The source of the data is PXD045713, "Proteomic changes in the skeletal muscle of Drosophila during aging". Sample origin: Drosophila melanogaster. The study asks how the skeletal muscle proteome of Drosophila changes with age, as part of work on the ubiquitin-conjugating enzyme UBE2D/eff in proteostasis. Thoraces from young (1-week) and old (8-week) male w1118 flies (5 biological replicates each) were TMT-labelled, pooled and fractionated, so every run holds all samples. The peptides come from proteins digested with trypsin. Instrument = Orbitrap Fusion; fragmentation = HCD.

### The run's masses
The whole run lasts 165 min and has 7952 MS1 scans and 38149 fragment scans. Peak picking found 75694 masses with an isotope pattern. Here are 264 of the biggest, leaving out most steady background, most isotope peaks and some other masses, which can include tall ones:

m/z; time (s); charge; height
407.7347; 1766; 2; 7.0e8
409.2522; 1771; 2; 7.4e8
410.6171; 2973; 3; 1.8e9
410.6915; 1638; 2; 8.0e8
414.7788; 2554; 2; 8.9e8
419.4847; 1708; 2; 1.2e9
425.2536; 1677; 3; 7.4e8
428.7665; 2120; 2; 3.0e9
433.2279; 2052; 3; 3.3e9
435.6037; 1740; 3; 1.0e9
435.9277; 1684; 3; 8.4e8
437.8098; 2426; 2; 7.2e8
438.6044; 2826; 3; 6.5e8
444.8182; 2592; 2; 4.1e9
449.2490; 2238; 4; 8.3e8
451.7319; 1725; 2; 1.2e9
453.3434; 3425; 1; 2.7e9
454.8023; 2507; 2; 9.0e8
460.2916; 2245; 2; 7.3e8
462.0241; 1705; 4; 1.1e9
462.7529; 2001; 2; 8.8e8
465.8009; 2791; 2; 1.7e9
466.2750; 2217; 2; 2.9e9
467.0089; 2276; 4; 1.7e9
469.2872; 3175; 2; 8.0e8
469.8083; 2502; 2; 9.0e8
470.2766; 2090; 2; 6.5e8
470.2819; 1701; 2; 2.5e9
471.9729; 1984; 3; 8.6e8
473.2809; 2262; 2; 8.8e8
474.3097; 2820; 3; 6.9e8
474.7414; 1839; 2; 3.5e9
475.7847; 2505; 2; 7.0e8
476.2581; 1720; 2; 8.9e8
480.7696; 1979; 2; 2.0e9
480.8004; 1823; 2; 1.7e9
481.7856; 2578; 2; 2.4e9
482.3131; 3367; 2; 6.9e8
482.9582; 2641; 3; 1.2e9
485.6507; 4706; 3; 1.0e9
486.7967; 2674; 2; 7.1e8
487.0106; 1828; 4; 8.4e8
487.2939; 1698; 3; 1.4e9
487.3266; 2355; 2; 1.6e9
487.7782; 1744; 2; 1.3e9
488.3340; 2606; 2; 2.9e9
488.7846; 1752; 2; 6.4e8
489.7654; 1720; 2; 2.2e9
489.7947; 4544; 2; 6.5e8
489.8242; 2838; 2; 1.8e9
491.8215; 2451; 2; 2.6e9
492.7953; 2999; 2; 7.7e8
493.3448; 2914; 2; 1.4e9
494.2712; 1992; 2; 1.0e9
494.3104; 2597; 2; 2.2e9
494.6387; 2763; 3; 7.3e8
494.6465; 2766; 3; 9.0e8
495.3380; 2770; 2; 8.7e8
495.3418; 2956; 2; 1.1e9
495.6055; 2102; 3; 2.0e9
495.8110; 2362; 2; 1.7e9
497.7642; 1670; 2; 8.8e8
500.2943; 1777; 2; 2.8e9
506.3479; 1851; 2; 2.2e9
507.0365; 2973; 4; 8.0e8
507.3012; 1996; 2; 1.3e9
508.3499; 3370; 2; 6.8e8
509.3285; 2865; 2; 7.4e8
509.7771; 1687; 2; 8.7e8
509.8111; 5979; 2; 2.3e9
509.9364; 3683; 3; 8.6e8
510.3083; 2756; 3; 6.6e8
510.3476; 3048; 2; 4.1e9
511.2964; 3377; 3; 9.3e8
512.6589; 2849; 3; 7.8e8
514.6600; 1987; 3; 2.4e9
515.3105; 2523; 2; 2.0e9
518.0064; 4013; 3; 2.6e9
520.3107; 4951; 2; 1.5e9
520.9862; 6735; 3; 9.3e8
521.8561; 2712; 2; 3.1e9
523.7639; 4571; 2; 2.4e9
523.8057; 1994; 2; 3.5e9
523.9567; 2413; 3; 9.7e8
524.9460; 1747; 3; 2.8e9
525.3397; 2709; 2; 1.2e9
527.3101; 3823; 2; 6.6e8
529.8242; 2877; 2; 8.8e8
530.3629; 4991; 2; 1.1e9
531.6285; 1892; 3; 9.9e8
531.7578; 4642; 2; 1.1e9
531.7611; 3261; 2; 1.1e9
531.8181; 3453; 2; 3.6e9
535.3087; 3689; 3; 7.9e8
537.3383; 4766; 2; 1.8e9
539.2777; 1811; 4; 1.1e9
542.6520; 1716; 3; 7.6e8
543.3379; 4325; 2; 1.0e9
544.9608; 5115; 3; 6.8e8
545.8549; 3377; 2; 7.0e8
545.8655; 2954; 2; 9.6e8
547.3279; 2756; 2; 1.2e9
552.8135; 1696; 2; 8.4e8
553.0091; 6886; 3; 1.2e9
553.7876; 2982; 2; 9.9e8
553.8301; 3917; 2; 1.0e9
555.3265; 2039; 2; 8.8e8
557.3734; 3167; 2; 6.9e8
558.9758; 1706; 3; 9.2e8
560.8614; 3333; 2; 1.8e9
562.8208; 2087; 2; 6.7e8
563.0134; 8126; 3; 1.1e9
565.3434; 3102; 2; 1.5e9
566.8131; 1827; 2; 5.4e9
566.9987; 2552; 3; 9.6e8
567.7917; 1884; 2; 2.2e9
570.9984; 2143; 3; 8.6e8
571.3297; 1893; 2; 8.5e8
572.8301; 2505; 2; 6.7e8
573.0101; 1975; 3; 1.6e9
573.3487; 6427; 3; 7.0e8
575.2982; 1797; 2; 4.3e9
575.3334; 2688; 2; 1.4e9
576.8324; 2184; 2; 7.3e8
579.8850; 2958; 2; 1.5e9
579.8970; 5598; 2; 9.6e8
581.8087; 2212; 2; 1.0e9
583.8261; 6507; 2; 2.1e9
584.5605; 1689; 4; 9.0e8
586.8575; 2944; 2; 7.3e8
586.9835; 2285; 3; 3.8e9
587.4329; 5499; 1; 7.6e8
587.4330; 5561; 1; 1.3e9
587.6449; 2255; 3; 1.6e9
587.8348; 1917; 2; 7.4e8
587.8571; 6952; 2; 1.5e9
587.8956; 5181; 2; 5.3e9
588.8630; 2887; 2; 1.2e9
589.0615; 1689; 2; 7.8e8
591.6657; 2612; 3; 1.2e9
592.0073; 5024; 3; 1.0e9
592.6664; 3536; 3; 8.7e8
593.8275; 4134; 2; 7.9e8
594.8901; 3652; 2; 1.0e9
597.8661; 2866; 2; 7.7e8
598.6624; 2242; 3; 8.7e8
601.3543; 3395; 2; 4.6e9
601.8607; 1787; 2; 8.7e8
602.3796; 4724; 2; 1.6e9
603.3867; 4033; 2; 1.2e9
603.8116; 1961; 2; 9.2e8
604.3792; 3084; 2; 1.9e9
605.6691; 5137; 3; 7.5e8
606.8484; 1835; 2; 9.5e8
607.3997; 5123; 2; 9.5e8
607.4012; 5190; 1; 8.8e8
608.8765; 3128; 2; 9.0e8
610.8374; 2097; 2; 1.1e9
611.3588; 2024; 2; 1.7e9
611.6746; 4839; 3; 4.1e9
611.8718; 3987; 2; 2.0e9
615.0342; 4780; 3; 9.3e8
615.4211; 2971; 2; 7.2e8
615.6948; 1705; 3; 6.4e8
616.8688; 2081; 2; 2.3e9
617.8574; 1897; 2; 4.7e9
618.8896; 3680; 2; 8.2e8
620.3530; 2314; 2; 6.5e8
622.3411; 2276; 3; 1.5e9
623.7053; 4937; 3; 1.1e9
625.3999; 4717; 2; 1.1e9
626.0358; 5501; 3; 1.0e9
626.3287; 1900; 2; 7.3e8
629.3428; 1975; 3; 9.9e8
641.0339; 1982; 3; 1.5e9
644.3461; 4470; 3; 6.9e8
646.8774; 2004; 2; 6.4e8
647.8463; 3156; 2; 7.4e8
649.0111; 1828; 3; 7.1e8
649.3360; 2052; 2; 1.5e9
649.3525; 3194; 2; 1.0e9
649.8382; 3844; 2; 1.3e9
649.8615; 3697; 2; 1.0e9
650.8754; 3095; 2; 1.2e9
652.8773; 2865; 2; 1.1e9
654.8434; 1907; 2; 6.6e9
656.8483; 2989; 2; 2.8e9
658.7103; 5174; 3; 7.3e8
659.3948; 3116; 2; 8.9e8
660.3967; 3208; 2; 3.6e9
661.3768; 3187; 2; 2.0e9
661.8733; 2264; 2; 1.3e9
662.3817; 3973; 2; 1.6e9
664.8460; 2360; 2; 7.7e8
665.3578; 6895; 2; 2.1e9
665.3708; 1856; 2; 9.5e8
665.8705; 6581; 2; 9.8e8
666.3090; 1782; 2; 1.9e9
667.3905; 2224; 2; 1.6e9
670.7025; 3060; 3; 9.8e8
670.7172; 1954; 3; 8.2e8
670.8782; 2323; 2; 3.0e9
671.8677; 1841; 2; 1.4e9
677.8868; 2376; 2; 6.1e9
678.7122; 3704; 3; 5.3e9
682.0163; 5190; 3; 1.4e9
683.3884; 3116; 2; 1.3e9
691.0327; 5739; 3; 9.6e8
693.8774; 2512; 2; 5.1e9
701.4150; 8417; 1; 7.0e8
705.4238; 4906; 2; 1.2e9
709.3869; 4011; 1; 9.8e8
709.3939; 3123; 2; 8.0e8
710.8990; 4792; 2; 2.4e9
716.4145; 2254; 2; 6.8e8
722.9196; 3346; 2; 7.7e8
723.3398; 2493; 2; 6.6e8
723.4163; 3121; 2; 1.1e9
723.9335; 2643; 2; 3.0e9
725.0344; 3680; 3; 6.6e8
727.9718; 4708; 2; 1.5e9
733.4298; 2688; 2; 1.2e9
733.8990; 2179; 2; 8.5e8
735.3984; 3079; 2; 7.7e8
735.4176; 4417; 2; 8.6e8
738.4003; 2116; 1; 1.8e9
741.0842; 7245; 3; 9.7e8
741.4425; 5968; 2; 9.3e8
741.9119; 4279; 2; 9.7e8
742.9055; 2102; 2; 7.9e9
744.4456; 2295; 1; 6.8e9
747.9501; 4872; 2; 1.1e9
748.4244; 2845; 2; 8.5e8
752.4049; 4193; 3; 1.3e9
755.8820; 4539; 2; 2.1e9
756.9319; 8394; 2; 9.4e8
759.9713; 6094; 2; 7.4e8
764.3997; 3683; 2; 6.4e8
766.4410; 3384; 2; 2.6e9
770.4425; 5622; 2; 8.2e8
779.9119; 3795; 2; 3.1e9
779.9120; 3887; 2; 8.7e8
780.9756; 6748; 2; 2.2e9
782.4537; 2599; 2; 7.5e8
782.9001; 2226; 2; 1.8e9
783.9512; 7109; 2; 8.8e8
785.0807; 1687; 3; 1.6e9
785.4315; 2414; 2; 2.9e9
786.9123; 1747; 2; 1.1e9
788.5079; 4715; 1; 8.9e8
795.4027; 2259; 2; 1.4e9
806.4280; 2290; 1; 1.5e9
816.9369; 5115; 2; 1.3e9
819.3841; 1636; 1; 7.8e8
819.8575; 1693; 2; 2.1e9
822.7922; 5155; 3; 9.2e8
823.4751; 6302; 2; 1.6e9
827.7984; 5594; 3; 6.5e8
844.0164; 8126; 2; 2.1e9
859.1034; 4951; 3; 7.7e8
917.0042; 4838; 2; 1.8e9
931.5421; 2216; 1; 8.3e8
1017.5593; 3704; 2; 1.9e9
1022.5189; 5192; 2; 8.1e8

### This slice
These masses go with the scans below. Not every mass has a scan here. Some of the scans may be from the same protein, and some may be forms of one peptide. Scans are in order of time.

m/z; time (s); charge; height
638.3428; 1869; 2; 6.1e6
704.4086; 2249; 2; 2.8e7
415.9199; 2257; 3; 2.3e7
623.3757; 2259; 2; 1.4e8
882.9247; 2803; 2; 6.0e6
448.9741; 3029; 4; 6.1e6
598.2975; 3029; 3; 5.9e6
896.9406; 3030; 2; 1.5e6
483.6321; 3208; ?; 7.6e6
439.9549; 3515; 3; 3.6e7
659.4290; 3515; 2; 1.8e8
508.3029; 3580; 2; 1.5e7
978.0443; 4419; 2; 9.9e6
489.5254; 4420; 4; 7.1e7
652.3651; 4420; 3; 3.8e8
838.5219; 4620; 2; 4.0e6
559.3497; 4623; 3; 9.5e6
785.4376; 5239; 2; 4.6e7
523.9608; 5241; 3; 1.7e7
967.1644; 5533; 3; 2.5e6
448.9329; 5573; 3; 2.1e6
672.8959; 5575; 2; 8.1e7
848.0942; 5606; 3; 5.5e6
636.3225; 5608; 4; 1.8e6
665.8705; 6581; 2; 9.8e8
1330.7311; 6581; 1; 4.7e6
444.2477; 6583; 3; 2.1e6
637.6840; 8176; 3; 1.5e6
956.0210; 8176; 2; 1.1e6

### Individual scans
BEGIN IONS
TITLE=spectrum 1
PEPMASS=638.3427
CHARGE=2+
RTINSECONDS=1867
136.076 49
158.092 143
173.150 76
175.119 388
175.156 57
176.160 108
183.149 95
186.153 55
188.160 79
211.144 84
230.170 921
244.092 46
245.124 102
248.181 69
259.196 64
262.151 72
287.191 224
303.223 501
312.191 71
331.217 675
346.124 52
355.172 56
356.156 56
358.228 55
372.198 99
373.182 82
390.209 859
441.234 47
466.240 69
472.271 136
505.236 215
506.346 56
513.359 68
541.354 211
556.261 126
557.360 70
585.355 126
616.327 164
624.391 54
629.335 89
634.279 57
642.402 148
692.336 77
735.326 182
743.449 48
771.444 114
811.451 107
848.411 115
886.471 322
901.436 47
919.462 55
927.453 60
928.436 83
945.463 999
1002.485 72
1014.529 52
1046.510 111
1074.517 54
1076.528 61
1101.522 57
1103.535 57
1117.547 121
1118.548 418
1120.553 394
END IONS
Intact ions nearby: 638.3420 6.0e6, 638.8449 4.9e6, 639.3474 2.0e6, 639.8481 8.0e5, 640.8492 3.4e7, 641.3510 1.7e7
Peptide candidates:
1. (tmt)-TPLTEDQSR	almost certain, 99%
Explained peaks: 158.092: y1-NH3; 175.119: y1; 183.149: int. PL-CO; 211.144: int. PL; 230.170: whole tag; 244.092: int. DQ; 245.124: y2-NH3; 262.151: y2; 303.223: a1; 312.191: int. PLT; 331.217: b1; 346.124: int. TED; 372.198: y3-H2O; 373.182: y3-NH3; 390.209: y3; 441.234: int. PLTE; 505.236: y4; 513.359: a3; 541.354: b3; 556.261: int. PLTED; 624.391: b4-H2O; 629.335: prec-H2O^2; 634.279: y5; 642.402: b4; 735.326: y6; 743.449: a5; 771.444: b5; 848.411: y7; 886.471: b6; 927.453: y8-H2O; 928.436: y8-NH3; 945.463: y8; 1014.529: b7

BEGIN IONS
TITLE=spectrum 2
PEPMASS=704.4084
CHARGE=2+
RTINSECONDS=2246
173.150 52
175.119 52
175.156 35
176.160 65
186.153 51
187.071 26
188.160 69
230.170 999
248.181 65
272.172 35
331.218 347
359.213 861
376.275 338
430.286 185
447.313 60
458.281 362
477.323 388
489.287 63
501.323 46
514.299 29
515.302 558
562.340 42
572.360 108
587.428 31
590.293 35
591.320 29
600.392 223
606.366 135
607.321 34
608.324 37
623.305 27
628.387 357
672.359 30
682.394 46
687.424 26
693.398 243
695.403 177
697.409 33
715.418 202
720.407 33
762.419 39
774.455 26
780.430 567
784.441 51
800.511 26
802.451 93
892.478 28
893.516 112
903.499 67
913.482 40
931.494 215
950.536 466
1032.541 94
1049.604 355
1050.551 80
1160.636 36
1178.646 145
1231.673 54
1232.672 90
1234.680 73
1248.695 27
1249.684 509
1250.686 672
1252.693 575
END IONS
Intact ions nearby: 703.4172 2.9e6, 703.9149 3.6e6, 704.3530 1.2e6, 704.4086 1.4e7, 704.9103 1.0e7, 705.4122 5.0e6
Peptide candidates:
1. (tmt)-EVGISSETK(tmt)	almost certain, 99%
Explained peaks: 230.170: whole tag; 331.218: a1; 359.213: b1; 376.275: y1; 430.286: a2; 458.281: b2; 477.323: y2; 515.302: b3; 600.392: a4; 606.366: y3; 628.387: b4; 687.424: a5; 693.398: y4; 695.403: prec-H2O^2; 697.409: b5-H2O; 715.418: b5; 762.419: y5-H2O; 774.455: a6; 780.430: y5; 784.441: b6-H2O; 802.451: b6; 893.516: y6; 903.499: a7; 913.482: b7-H2O; 931.494: b7; 950.536: y7; 1032.541: b8; 1049.604: y8

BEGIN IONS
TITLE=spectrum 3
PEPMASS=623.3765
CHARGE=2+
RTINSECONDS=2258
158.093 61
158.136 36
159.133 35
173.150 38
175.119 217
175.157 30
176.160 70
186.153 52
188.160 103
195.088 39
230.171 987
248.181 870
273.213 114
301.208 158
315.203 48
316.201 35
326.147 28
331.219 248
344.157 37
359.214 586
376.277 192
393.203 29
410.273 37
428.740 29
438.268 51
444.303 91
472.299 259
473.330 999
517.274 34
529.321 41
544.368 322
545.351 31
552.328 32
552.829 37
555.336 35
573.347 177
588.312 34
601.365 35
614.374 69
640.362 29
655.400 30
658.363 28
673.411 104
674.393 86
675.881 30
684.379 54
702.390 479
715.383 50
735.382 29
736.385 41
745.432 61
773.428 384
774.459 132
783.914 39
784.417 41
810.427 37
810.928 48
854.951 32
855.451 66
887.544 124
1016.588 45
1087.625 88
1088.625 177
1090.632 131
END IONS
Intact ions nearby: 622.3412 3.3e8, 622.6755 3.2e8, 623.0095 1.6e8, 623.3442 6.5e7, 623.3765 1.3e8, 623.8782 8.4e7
Peptide candidates:
1. (tmt)-ELTEAPK(tmt)	almost certain, 99%
Explained peaks: 230.171: whole tag; 331.219: a1; 359.214: b1; 376.277: y1; 444.303: a2; 472.299: b2; 473.330: y2; 544.368: y3; 545.351: a3; 555.336: b3-H2O; 573.347: b3; 614.374: prec-H2O^2; 655.400: y4-H2O; 673.411: y4; 674.393: a4; 684.379: b4-H2O; 702.390: b4; 745.432: a5; 773.428: b5; 774.459: y5; 887.544: y6

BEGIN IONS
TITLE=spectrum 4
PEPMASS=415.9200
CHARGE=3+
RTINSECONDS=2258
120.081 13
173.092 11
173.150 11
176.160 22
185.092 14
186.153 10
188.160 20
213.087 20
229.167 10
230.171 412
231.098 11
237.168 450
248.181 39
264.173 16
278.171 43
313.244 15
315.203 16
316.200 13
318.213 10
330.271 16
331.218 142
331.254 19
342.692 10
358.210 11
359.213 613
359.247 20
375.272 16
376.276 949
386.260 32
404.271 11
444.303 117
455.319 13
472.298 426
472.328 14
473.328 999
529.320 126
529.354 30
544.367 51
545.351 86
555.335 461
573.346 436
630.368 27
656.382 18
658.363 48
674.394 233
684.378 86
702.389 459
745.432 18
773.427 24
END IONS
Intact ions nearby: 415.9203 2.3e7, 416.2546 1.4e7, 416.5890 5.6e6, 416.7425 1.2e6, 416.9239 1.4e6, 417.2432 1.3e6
Same neutral mass as scan 3, at another charge and at about the same time. Shared peaks include that scan's b1, b2, b3, b4, b5, y1, y2 and y3.
Peptide candidates:
1. (tmt)-ELTEAPK(tmt)	almost certain, 99%
Explained peaks: 213.087: int. TE-H2O; 230.171: whole tag; 231.098: int. TE; 237.168: y2^2; 264.173: y3-NH3^2; 331.218: a1; 359.213: b1; 359.247: y1-NH3; 376.276: y1; 444.303: a2; 455.319: y2-H2O; 472.298: b2; 473.328: y2; 544.367: y3; 545.351: a3; 555.335: b3-H2O; 573.346: b3; 656.382: y4-NH3; 674.394: a4; 684.378: b4-H2O; 702.389: b4; 745.432: a5; 773.427: b5

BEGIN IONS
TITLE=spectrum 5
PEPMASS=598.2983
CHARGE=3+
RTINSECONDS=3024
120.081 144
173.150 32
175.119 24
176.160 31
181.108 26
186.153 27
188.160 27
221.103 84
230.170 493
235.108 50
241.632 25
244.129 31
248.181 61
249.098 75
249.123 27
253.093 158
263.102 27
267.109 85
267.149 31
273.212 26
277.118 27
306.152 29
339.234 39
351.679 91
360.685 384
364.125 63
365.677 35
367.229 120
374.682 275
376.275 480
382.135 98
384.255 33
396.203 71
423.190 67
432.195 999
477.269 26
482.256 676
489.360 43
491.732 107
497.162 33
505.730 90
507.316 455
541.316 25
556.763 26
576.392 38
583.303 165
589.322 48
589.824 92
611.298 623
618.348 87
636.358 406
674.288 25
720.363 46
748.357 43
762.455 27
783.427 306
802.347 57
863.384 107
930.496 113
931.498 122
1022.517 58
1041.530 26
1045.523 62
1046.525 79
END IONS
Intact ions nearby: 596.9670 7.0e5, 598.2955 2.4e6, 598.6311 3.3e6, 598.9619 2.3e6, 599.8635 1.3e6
Peptide candidates:
1. (tmt)-HDEHDFFEMK(tmt)	almost certain, 99%
Explained peaks: 120.081: immonium F; 230.170: whole tag; 235.108: int. DF-CO; 241.632: b2^2; 249.098: int. EH-H2O; 249.123: int. FE-CO; 253.093: int. HD; 263.102: int. DF; 267.109: int. EH; 277.118: int. FE; 306.152: b3^2; 339.234: a1; 364.125: int. DEH-H2O; 365.677: b4-H2O^2; 367.229: b1; 374.682: b4^2; 376.275: y1; 382.135: int. DEH; 423.190: b5-H2O^2; 432.195: b5^2; 482.256: b2; 497.162: int. DEHD; 505.730: b6^2; 507.316: y2; 583.303: a3; 611.298: b3; 618.348: y3-H2O; 636.358: y3; 720.363: a4; 748.357: b4; 783.427: y4; 863.384: b5; 930.496: y5; 931.498: y5+i; 1045.523: y6; 1046.525: y6+i

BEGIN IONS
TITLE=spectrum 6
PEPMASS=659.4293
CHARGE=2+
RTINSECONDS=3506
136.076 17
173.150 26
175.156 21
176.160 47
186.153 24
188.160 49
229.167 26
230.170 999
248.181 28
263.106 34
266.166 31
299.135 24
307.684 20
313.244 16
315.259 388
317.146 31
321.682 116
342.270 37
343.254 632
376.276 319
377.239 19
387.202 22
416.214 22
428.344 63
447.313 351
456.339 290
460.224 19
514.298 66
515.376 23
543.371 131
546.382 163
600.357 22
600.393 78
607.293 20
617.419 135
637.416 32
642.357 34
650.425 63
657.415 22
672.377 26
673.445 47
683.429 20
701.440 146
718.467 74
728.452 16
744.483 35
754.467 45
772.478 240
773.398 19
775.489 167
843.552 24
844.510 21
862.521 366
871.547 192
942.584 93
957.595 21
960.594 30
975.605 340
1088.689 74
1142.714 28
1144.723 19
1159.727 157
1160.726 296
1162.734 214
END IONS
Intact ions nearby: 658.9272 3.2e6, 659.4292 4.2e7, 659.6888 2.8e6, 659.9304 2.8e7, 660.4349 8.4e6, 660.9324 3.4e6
Peptide candidates:
1. (tmt)-IISGTAVAK(tmt)	almost certain, 99%
Explained peaks: 230.170: whole tag; 315.259: a1; 317.146: int. SGTA; 343.254: b1; 376.276: y1; 428.344: a2; 447.313: y2; 456.339: b2; 515.376: a3; 543.371: b3; 546.382: y3; 600.393: b4; 617.419: y4; 650.425: prec-H2O^2; 673.445: a5; 683.429: b5-H2O; 701.440: b5; 718.467: y5; 744.483: a6; 754.467: b6-H2O; 772.478: b6; 775.489: y6; 843.552: a7; 844.510: y7-H2O; 862.521: y7; 871.547: b7; 942.584: b8; 957.595: y8-H2O; 975.605: y8

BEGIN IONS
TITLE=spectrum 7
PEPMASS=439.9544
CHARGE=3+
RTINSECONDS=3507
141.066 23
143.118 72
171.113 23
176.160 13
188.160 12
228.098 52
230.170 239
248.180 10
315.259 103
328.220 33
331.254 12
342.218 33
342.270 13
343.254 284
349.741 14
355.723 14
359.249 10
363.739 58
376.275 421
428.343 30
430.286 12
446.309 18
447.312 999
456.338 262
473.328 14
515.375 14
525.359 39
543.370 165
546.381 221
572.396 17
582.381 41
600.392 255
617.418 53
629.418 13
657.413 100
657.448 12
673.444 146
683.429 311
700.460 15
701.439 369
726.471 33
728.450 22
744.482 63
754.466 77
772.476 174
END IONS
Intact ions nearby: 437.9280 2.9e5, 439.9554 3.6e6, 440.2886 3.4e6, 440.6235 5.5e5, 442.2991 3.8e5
The same neutral mass as scan 6, at another charge and at about the same time. Shared peaks include that scan's b3, b4, b5, b6, y1, y2, y3 and y4.
Peptide candidates:
1. (tmt)-IISGTAVAK(tmt)	almost certain, 99%
Explained peaks: 143.118: int. AV-CO; 171.113: int. AV; 230.170: whole tag; 315.259: a1; 343.254: b1; 359.249: y1-NH3; 376.275: y1; 428.343: a2; 430.286: y2-NH3; 447.312: y2; 456.338: b2; 515.375: a3; 525.359: b3-H2O; 543.370: b3; 546.381: y3; 572.396: a4; 582.381: b4-H2O; 600.392: b4; 617.418: y4; 673.444: a5; 683.429: b5-H2O; 700.460: y5-H2O; 701.439: b5; 744.482: a6; 754.466: b6-H2O; 772.476: b6

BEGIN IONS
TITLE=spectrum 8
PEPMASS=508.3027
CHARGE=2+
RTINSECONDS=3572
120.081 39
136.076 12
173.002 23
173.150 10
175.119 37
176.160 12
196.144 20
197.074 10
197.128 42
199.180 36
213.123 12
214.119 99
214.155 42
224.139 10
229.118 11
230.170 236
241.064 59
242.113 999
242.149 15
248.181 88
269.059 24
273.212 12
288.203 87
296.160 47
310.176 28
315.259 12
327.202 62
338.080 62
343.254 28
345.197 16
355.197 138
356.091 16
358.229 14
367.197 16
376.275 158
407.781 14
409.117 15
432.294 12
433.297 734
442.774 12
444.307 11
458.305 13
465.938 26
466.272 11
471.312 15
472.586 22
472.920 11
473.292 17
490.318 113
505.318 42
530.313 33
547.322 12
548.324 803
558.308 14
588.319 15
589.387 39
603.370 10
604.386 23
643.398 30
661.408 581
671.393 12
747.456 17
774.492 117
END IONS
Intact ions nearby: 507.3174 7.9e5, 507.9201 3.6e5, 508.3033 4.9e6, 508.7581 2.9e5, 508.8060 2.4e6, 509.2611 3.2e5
Peptide candidates:
1. (ac)-AQIIDGK(tmt)	almost certain, 98%
Explained peaks: 214.119: a2; 214.155: int. QI-CO; 229.118: int. ID; 230.170: whole tag; 242.113: b2; 242.149: int. QI; 327.202: a3; 355.197: b3; 376.275: y1; 433.297: y2; 442.774: y6-H2O^2; 530.313: y3-H2O; 548.324: y3; 643.398: y4-H2O; 661.408: y4; 774.492: y5

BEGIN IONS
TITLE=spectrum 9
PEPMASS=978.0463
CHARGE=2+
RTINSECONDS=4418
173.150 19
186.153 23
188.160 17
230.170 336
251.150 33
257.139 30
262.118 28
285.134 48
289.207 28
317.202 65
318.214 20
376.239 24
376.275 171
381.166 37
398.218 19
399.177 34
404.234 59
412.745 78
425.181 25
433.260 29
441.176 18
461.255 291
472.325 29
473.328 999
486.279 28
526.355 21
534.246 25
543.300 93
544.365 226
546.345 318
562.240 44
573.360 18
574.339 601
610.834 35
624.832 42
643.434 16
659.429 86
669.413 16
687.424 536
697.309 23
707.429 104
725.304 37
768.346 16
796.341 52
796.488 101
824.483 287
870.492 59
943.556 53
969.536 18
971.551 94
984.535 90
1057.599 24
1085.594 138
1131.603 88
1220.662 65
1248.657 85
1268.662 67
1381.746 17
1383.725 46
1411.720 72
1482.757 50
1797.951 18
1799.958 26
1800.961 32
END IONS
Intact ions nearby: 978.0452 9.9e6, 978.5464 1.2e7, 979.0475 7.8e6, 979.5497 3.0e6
Peptide candidates:
1. (tmt)-SSGIIHFNYYAPK(tmt)	almost certain, 99%
Explained peaks: 230.170: whole tag; 251.150: int. IH; 257.139: int. HF-CO; 262.118: int. FN; 285.134: int. HF; 289.207: a1; 317.202: b1; 376.239: a2; 376.275: y1; 398.218: int. IHF; 399.177: int. HFN; 404.234: b2; 412.745: b6^2; 425.181: int. FNY; 433.260: a3; 441.176: int. NYY; 461.255: b3; 473.328: y2; 486.279: b7^2; 526.355: y3-H2O; 543.300: b8^2; 544.365: y3; 546.345: a4; 562.240: int. HFNY; 574.339: b4; 624.832: b9^2; 659.429: a5; 669.413: b5-H2O; 687.424: b5; 707.429: y4; 796.488: a6; 824.483: b6; 870.492: y5; 943.556: a7; 969.536: prec-NH3^2; 971.551: b7; 984.535: y6; 1057.599: a8; 1085.594: b8; 1131.603: y7; 1220.662: a9; 1248.657: b9; 1268.662: y8; 1381.746: y9; 1383.725: a10; 1411.720: b10; 1482.757: b11

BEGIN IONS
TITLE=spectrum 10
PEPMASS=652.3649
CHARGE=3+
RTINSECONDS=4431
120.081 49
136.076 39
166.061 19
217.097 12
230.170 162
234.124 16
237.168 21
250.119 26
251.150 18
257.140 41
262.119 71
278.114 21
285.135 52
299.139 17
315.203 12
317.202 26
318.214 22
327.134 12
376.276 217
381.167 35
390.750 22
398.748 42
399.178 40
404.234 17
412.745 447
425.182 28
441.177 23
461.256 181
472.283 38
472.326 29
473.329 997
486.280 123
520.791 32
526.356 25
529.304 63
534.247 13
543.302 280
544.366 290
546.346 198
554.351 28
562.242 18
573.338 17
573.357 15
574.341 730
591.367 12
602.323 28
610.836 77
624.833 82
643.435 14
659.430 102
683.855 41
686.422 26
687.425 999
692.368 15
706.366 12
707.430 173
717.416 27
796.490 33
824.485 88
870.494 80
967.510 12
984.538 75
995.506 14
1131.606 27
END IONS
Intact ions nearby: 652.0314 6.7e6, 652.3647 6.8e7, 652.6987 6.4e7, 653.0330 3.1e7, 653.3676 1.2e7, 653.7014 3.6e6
The same neutral mass as scan 9, at another charge and at about the same time. The peaks in common include that scan's b9^2, y1, y2, y3, y4, y5, y6 and y7.
Peptide candidates:
1. (tmt)-SSGIIHFNYYAPK(tmt)	almost certain, 99%
Explained peaks: 120.081: immonium F; 136.076: immonium Y; 230.170: whole tag; 234.124: int. FN-CO; 237.168: y2^2; 250.119: int. NY-CO; 251.150: int. IH; 257.140: int. HF-CO; 262.119: int. FN; 278.114: int. NY; 285.135: int. HF; 299.139: int. YY-CO; 317.202: b1; 327.134: int. YY; 376.276: y1; 399.178: int. HFN; 404.234: b2; 412.745: b6^2; 425.182: int. FNY; 441.177: int. NYY; 461.256: b3; 473.329: y2; 486.280: b7^2; 526.356: y3-H2O; 543.302: b8^2; 544.366: y3; 546.346: a4; 562.242: int. HFNY; 574.341: b4; 624.833: b9^2; 659.430: a5; 687.425: b5; 706.366: b10^2; 707.430: y4; 796.490: a6; 824.485: b6; 870.494: y5; 967.510: y6-NH3; 984.538: y6; 1131.606: y7

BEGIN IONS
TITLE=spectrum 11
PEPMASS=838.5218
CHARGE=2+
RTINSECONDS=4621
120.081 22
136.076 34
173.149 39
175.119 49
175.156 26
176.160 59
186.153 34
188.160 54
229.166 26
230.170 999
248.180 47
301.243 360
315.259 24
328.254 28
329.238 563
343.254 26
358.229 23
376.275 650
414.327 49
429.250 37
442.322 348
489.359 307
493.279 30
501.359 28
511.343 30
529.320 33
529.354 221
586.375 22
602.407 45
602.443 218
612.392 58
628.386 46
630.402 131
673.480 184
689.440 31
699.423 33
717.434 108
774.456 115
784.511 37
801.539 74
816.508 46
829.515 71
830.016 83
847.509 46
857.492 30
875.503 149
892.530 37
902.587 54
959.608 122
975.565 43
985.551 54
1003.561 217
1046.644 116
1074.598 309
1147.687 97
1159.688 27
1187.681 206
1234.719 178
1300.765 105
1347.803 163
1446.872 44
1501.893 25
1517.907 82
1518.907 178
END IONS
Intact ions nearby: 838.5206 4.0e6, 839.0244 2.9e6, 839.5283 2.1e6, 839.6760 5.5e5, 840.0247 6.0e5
Peptide candidates:
1. (tmt)-VLSTSGTQALIK(tmt)	almost certain, 99%
Explained peaks: 230.170: whole tag; 301.243: a1; 329.238: b1; 376.275: y1; 414.327: a2; 442.322: b2; 489.359: y2; 501.359: a3; 511.343: b3-H2O; 529.354: b3; 602.407: a4; 602.443: y3; 612.392: b4-H2O; 630.402: b4; 673.480: y4; 689.440: a5; 699.423: b5-H2O; 717.434: b5; 774.456: b6; 784.511: y5-NH3; 801.539: y5; 829.515: prec-H2O^2; 830.016: prec-H2O^2+i; 847.509: a7; 857.492: b7-H2O; 875.503: b7; 902.587: y6; 959.608: y7; 975.565: a8; 985.551: b8-H2O; 1003.561: b8; 1046.644: y8; 1074.598: b9; 1147.687: y9; 1159.688: a10; 1187.681: b10; 1234.719: y10; 1300.765: b11; 1347.803: y11

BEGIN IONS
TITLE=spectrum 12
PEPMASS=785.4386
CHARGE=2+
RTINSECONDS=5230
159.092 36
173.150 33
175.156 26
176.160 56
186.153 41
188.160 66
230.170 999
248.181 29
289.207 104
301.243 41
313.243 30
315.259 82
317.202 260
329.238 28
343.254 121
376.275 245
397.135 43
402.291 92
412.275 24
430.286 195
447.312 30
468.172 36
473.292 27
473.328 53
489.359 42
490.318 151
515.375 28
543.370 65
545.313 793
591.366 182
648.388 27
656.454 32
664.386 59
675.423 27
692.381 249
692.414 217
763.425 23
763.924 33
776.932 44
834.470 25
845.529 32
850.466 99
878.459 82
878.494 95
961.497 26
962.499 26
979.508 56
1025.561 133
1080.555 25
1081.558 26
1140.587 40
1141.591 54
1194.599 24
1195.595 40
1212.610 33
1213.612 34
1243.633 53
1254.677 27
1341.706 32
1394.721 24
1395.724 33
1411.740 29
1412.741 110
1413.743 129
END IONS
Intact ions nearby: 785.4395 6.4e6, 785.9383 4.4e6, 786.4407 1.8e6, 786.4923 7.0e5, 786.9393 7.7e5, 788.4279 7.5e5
Peptide candidates:
1. (tmt)-SLDFWTTNK(tmt)	almost certain, 99%
Explained peaks: 159.092: immonium W; 230.170: whole tag; 289.207: a1; 317.202: b1; 376.275: y1; 402.291: a2; 412.275: b2-H2O; 430.286: b2; 473.292: y2-NH3; 490.318: y2; 545.313: b3; 591.366: y3; 664.386: a4; 692.381: b4; 692.414: y4; 850.466: a5; 878.459: b5; 878.494: y5; 961.497: b6-H2O; 962.499: b6-H2O+i; 979.508: b6; 1025.561: y6; 1080.555: b7; 1081.558: b7+i; 1140.587: y7; 1141.591: y7+i; 1194.599: b8

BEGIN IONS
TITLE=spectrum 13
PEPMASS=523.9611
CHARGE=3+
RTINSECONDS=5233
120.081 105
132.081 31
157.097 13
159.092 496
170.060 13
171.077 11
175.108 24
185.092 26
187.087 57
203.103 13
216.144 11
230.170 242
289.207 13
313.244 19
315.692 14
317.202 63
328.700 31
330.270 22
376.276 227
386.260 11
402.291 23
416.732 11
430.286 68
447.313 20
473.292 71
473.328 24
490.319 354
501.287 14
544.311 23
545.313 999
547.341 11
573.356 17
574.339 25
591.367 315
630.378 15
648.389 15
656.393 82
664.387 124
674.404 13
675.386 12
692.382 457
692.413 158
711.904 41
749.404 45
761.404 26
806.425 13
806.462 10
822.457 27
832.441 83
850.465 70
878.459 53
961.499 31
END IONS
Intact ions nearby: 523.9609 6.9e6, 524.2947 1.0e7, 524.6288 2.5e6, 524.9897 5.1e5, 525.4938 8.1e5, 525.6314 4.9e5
Same neutral mass as scan 12, in a different charge state and at about the same time. Recurring here: scan 12's b2, b3, b4, b5, y1, y2, y3 and y4.
Peptide candidates:
1. (tmt)-SLDFWTTNK(tmt)	almost certain, 99%
Explained peaks: 120.081: immonium F; 159.092: immonium W; 175.108: int. TT-CO; 185.092: int. TT-H2O; 203.103: int. TT; 230.170: whole tag; 289.207: a1; 317.202: b1; 376.276: y1; 402.291: a2; 430.286: b2; 473.292: y2-NH3; 490.319: y2; 545.313: b3; 573.356: y3-H2O; 574.339: y3-NH3; 591.367: y3; 664.387: a4; 674.404: y4-H2O; 675.386: y4-NH3; 692.382: b4; 692.413: y4; 850.465: a5; 878.459: b5; 961.499: b6-H2O

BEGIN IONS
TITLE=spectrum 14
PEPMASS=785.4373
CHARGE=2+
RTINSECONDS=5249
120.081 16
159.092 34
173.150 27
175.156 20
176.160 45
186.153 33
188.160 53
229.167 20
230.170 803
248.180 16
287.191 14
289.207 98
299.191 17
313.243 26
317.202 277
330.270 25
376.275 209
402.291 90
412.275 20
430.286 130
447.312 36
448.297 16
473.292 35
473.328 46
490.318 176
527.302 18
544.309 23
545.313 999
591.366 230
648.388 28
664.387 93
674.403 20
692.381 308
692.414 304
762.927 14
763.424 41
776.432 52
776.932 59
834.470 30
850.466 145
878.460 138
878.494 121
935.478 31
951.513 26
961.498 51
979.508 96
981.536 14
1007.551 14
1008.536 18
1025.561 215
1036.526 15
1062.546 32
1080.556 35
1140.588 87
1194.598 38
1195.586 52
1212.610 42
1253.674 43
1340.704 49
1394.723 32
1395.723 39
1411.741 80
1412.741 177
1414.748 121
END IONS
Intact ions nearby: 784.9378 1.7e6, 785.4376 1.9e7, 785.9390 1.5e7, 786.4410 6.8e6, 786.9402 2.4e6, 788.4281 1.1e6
The same neutral mass as scan 13, at another charge and at about the same time. Shared peaks include scan 13's b2, b3, b4, b5, y1, y2, y3 and y4.
Peptide candidates:
1. (tmt)-SLDFWTTNK(tmt)	almost certain, 99%
Explained peaks: 120.081: immonium F; 159.092: immonium W; 230.170: whole tag; 289.207: a1; 317.202: b1; 376.275: y1; 402.291: a2; 412.275: b2-H2O; 430.286: b2; 473.292: y2-NH3; 490.318: y2; 527.302: b3-H2O; 545.313: b3; 591.366: y3; 664.387: a4; 674.403: y4-H2O; 692.381: b4; 692.414: y4; 776.432: prec-H2O^2; 776.932: prec-H2O^2+i; 850.466: a5; 878.460: b5; 878.494: y5; 951.513: a6; 961.498: b6-H2O; 979.508: b6; 1007.551: y6-H2O; 1008.536: y6-NH3; 1025.561: y6; 1062.546: b7-H2O; 1080.556: b7; 1140.588: y7; 1194.598: b8; 1253.674: y8

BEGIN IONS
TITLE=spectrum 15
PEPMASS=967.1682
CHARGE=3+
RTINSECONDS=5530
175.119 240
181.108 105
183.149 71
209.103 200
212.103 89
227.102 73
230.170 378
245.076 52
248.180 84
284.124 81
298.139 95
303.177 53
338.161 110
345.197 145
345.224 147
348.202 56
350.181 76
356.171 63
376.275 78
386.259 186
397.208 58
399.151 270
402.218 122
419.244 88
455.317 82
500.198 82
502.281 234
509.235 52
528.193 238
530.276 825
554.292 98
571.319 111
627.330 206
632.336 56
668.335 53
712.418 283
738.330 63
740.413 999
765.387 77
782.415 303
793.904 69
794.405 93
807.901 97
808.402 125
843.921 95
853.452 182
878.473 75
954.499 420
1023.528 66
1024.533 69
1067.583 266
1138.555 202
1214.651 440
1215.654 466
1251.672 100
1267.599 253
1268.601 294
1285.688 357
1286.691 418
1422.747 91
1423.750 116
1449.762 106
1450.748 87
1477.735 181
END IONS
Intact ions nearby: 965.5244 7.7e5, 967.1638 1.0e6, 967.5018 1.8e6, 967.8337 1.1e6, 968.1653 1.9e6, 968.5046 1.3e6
Peptide candidates:
1. (tmt)-DGQPLPGEDEPLHAFITAPNPEAVR	almost certain, 99%
Explained peaks: 175.119: y1; 181.108: int. HA-CO; 209.103: int. HA; 212.103: int. PN; 227.102: int. EP; 230.170: whole tag; 245.076: int. ED; 284.124: int. PGE; 298.139: int. PEA; 345.197: b1; 345.224: y3; 348.202: int. PLH; 356.171: int. HAF; 397.208: int. LPGE; 399.151: int. PGED; 402.218: b2; 502.281: a3; 509.235: int. PNPEA; 528.193: int. PGEDE; 530.276: b3; 554.292: y5-NH3; 571.319: y5; 627.330: b4; 668.335: y6-NH3; 712.418: a5; 740.413: b5; 765.387: y7-NH3; 782.415: y7; 807.901: b13^2; 808.402: b13^2+i; 853.452: y8; 954.499: y9; 1023.528: b8; 1024.533: b8+i; 1067.583: y10; 1138.555: b9; 1214.651: y11; 1215.654: y11+i; 1267.599: b10; 1268.601: b10+i; 1285.688: y12; 1286.691: y12+i; 1422.747: y13; 1423.750: y13+i; 1477.735: b12

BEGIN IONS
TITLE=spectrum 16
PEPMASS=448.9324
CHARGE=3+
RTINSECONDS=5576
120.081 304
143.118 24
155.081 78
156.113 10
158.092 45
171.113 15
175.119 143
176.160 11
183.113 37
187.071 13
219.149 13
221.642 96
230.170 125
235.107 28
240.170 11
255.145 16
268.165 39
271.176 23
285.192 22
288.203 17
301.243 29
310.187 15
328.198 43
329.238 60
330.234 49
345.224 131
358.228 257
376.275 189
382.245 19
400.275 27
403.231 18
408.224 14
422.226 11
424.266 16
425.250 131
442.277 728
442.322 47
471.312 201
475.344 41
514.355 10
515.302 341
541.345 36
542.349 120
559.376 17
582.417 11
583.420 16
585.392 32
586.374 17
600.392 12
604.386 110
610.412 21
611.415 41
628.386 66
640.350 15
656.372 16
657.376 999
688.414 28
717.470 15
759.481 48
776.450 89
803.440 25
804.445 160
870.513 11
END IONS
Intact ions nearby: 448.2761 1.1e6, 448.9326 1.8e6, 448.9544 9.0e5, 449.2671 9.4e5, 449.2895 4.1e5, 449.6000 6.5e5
Peptide candidates:
1. (tmt)-QLADFVPGLR	almost certain, 99%
Explained peaks: 120.081: immonium F; 143.118: int. GL-CO; 155.081: int. PG; 158.092: y1-NH3; 171.113: int. GL; 175.119: y1; 187.071: int. AD; 221.642: y4^2; 230.170: whole tag; 268.165: int. PGL; 271.176: y5^2; 288.203: y2; 328.198: y3-NH3; 330.234: a1; 345.224: y3; 358.228: b1; 424.266: y4-H2O; 425.250: y4-NH3; 442.277: y4; 471.312: b2; 514.355: a3; 541.345: y5; 542.349: b3; 640.350: b4-NH3; 657.376: b4; 688.414: y6; 776.450: a5; 803.440: y7; 804.445: b5

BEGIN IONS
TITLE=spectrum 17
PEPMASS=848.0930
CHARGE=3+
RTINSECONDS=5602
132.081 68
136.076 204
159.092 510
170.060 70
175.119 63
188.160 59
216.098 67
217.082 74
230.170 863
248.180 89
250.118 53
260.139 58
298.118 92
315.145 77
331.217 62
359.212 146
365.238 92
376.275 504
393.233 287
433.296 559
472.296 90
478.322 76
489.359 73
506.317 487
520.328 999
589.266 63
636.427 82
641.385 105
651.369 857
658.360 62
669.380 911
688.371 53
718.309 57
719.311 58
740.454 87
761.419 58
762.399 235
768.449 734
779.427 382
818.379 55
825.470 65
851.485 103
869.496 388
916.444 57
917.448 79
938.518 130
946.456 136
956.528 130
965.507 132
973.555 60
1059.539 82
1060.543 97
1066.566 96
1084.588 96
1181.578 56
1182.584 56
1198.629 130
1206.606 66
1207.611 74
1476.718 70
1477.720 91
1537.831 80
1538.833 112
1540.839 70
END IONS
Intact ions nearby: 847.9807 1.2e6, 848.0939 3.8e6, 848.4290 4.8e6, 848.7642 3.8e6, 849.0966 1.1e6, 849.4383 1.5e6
Peptide candidates:
1. (tmt)-YLYVTSQNYDTWQMSGK(tmt)	almost certain, 99%
Explained peaks: 136.076: immonium Y; 159.092: immonium W; 216.098: int. SQ; 217.082: int. DT; 230.170: whole tag; 315.145: int. WQ; 365.238: a1; 376.275: y1; 393.233: b1; 433.296: y2; 478.322: a2; 506.317: b2; 520.328: y3; 641.385: a3; 651.369: y4; 669.380: b3; 740.454: a4; 761.419: y5-H2O; 762.399: y5-NH3; 768.449: b4; 779.427: y5; 851.485: b5-H2O; 869.496: b5; 938.518: b6-H2O; 956.528: b6; 965.507: y6; 1084.588: b7; 1181.578: y8; 1182.584: y8+i; 1198.629: b8; 1476.718: b10; 1477.720: b10+i

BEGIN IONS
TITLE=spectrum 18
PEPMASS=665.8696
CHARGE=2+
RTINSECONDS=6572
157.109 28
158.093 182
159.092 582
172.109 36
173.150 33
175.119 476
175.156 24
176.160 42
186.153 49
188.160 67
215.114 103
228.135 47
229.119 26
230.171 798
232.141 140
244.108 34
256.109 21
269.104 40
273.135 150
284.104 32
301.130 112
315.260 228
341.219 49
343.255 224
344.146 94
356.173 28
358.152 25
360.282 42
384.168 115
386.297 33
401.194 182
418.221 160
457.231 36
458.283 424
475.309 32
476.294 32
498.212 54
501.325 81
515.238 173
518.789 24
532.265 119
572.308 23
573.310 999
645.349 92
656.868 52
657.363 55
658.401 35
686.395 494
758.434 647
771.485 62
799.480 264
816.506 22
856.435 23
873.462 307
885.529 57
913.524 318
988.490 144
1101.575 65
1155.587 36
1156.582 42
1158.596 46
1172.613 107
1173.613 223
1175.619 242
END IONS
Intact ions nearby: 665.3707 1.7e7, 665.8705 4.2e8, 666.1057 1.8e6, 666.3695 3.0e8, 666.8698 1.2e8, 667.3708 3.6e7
Peptide candidates:
1. (tmt)-LDDLLNWGR	almost certain, 99%
Explained peaks: 157.109: y1-H2O; 158.093: y1-NH3; 159.092: immonium W; 175.119: y1; 215.114: y2-NH3; 228.135: int. LN; 229.119: int. DL; 230.171: whole tag; 232.141: y2; 244.108: int. WG; 273.135: int. NW-CO; 301.130: int. NW; 315.260: a1; 341.219: int. LLN; 343.255: b1; 344.146: int. DDL; 358.152: int. NWG; 401.194: y3-NH3; 418.221: y3; 457.231: int. DDLL; 458.283: b2; 515.238: y4-NH3; 532.265: y4; 573.310: b3; 645.349: y5; 656.868: prec-H2O^2; 657.363: prec-NH3^2; 658.401: a4; 686.395: b4; 758.434: y6; 771.485: a5; 799.480: b5; 856.435: y7-NH3; 873.462: y7; 885.529: a6; 913.524: b6; 988.490: y8

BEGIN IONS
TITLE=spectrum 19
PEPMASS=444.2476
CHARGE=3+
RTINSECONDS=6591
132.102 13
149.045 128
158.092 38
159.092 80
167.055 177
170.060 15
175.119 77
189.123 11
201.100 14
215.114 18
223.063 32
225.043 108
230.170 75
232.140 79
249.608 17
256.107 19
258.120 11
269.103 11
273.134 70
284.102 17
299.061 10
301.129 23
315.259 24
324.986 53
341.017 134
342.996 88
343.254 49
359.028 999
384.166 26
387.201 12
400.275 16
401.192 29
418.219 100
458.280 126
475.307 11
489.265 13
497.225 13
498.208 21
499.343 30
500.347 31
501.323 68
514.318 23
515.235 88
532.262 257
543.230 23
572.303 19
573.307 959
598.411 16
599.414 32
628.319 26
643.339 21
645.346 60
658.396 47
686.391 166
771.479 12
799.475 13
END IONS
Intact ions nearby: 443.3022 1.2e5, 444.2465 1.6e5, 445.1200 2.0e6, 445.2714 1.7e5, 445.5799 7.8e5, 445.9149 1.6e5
The same neutral mass as scan 18, at another charge and at about the same time. Shared peaks include scan 18's b3, b4, b5, y1, y2, y3, y4 and y5.
Peptide candidates:
1. (tmt)-LDDLLNWGR	almost certain, 99%
Explained peaks: 158.092: y1-NH3; 159.092: immonium W; 175.119: y1; 201.100: y3-NH3^2; 215.114: y2-NH3; 230.170: whole tag; 232.140: y2; 258.120: y4-NH3^2; 273.134: int. NW-CO; 301.129: int. NW; 315.259: a1; 343.254: b1; 401.192: y3-NH3; 418.219: y3; 458.280: b2; 515.235: y4-NH3; 532.262: y4; 573.307: b3; 628.319: y5-NH3; 645.346: y5; 658.396: a4; 686.391: b4; 771.479: a5; 799.475: b5

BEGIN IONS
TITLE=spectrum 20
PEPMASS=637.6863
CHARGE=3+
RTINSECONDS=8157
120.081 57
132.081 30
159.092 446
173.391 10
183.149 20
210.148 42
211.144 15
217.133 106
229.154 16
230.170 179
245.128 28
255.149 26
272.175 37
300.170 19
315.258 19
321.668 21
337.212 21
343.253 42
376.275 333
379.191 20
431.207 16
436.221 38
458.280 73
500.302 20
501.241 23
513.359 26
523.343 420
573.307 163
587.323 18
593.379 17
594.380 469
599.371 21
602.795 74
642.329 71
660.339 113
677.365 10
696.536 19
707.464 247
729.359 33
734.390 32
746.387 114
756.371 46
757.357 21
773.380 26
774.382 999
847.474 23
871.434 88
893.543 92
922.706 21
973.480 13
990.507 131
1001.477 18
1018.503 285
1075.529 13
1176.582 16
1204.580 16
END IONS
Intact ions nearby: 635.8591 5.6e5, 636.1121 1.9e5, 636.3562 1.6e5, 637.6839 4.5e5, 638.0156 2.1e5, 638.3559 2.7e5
Peptide candidates:
1. (tmt)-IDDSNPFWLAFK(tmt)	almost certain, 99%
Explained peaks: 120.081: immonium F; 159.092: immonium W; 217.133: int. PF-CO; 230.170: whole tag; 245.128: int. PF; 272.175: int. WL-CO; 300.170: int. WL; 315.258: a1; 343.253: b1; 376.275: y1; 431.207: int. PFW; 458.280: b2; 523.343: y2; 573.307: b3; 594.380: y3; 642.329: b4-H2O; 660.339: b4; 707.464: y4; 746.387: a5; 756.371: b5-H2O; 757.357: b5-NH3; 774.382: b5; 871.434: b6; 893.543: y5; 990.507: a7; 1001.477: b7-NH3; 1018.503: b7; 1176.582: a8; 1204.580: b8

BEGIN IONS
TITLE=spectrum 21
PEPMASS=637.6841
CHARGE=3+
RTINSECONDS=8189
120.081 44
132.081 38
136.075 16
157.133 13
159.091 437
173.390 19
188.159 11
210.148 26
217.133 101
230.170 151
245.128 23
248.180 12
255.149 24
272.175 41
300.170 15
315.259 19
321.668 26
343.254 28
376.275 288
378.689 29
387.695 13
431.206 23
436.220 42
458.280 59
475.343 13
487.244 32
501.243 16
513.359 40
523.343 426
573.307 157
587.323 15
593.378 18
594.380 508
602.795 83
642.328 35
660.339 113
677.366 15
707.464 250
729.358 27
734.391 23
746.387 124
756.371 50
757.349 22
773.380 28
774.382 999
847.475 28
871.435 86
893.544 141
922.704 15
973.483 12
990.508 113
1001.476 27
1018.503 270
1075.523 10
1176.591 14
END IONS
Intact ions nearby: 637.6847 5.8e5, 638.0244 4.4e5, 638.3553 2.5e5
The same precursor as scan 20. Shared peaks include scan 20's b5, b6, b7, y1, y2, y3, y4 and y5.
Peptide candidates:
1. (tmt)-IDDSNPFWLAFK(tmt)	almost certain, 99%
Explained peaks: 120.081: immonium F; 159.091: immonium W; 217.133: int. PF-CO; 230.170: whole tag; 245.128: int. PF; 272.175: int. WL-CO; 300.170: int. WL; 315.259: a1; 343.254: b1; 376.275: y1; 431.206: int. PFW; 458.280: b2; 523.343: y2; 573.307: b3; 594.380: y3; 642.328: b4-H2O; 660.339: b4; 707.464: y4; 746.387: a5; 756.371: b5-H2O; 757.349: b5-NH3; 774.382: b5; 871.435: b6; 893.544: y5; 990.508: a7; 1001.476: b7-NH3; 1018.503: b7

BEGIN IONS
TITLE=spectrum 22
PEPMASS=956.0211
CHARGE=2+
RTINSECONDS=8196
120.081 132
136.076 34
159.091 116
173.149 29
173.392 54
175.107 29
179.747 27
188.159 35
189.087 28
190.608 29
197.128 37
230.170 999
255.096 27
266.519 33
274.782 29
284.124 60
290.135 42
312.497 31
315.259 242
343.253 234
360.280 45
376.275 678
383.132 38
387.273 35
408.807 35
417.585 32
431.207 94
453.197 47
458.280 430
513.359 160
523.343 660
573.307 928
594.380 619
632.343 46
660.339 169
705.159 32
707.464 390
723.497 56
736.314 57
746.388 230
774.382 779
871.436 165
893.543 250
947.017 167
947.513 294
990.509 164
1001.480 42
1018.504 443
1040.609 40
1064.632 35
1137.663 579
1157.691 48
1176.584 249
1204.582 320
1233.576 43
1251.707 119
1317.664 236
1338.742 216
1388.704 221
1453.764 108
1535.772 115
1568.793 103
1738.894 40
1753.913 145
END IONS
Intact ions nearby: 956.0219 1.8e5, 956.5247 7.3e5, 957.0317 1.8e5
The same neutral mass as scan 21, at another charge and at about the same time. Shared peaks include scan 21's b5, b6, b7, y1, y2, y3, y4 and y5.
Peptide candidates:
1. (tmt)-IDDSNPFWLAFK(tmt)	almost certain, 99%
Explained peaks: 120.081: immonium F; 159.091: immonium W; 230.170: whole tag; 315.259: a1; 343.253: b1; 376.275: y1; 431.207: int. PFW; 458.280: b2; 523.343: y2; 573.307: b3; 594.380: y3; 632.343: a4; 660.339: b4; 707.464: y4; 746.388: a5; 774.382: b5; 871.436: b6; 893.543: y5; 947.017: prec-H2O^2; 947.513: prec-NH3^2; 990.509: a7; 1001.480: b7-NH3; 1018.504: b7; 1040.609: y6; 1137.663: y7; 1176.584: a8; 1204.582: b8; 1251.707: y8; 1317.664: b9; 1338.742: y9; 1388.704: b10; 1453.764: y10; 1535.772: b11; 1568.793: y11

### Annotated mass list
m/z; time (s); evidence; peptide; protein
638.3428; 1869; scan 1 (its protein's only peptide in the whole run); (tmt)-TPLTEDQSR; IA-2 (rests on one peptide)
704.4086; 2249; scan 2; (tmt)-EVGISSETK(tmt); Nmdmc
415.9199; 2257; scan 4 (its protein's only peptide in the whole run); (tmt)-ELTEAPK(tmt); Phosphatidylserine decarboxylase proenzyme, mitochondrial (C6TPB6) (rests on one peptide)
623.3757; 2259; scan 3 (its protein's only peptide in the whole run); (tmt)-ELTEAPK(tmt); Phosphatidylserine decarboxylase proenzyme, mitochondrial (C6TPB6) (rests on one peptide)
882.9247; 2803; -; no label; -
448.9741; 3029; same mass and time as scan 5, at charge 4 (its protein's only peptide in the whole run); (tmt)-HDEHDFFEMK(tmt); Adipose-secreted signaling protein (Q9VSK4) (rests on one peptide)
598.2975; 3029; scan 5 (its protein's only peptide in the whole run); (tmt)-HDEHDFFEMK(tmt); Adipose-secreted signaling protein (Q9VSK4) (rests on one peptide)
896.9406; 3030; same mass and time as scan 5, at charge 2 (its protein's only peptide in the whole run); (tmt)-HDEHDFFEMK(tmt); Adipose-secreted signaling protein (Q9VSK4) (rests on one peptide)
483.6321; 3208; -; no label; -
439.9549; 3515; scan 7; (tmt)-IISGTAVAK(tmt); pug
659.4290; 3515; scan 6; (tmt)-IISGTAVAK(tmt); pug
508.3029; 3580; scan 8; (ac)-AQIIDGK(tmt); Nmdmc
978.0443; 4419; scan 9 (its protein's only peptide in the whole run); (tmt)-SSGIIHFNYYAPK(tmt); COX7B (rests on one peptide)
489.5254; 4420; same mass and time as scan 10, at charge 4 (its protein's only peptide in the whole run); (tmt)-SSGIIHFNYYAPK(tmt); COX7B (rests on one peptide)
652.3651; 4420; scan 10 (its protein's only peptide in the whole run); (tmt)-SSGIIHFNYYAPK(tmt); COX7B (rests on one peptide)
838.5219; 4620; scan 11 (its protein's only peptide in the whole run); (tmt)-VLSTSGTQALIK(tmt); Sil1 (rests on one peptide)
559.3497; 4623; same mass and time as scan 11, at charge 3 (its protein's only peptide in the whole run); (tmt)-VLSTSGTQALIK(tmt); Sil1 (rests on one peptide)
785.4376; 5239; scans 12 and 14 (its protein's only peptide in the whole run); (tmt)-SLDFWTTNK(tmt); GH03273p (Q961V9) (rests on one peptide)
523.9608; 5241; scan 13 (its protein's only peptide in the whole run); (tmt)-SLDFWTTNK(tmt); GH03273p (Q961V9) (rests on one peptide)
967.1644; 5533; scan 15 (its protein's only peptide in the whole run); (tmt)-DGQPLPGEDEPLHAFITAPNPEAVR; SF1 (rests on one peptide)
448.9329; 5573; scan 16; (tmt)-QLADFVPGLR; pug
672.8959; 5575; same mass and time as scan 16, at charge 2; (tmt)-QLADFVPGLR; pug
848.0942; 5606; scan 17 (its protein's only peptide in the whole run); (tmt)-YLYVTSQNYDTWQMSGK(tmt); DNaseII (rests on one peptide)
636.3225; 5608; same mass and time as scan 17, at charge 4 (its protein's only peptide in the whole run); (tmt)-YLYVTSQNYDTWQMSGK(tmt); DNaseII (rests on one peptide)
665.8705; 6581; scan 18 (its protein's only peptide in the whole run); (tmt)-LDDLLNWGR; ND-20 (rests on one peptide)
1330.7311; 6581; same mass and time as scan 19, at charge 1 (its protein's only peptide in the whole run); (tmt)-LDDLLNWGR; ND-20 (rests on one peptide)
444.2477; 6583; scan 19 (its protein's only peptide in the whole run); (tmt)-LDDLLNWGR; ND-20 (rests on one peptide)
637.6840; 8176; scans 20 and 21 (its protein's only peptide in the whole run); (tmt)-IDDSNPFWLAFK(tmt); N-acyl-aliphatic-L-amino acid amidohydrolase (B7FNK6) (rests on one peptide)
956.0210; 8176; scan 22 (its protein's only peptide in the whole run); (tmt)-IDDSNPFWLAFK(tmt); N-acyl-aliphatic-L-amino acid amidohydrolase (B7FNK6) (rests on one peptide)

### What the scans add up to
- Scans 2 and 8: 2 peptides of Bifunctional methylenetetrahydrofolate dehydrogenase/cyclohydrolase, mitochondrial (Nmdmc, Q04448). These scans cover residues 8-14 and 65-73 of its 309 residues.
- Scans 6, 7 and 16: 2 peptides of C-1-tetrahydrofolate synthase, cytoplasmic (pug, O96553). These scans cover residues 40-48 and 64-73 of its 968 residues.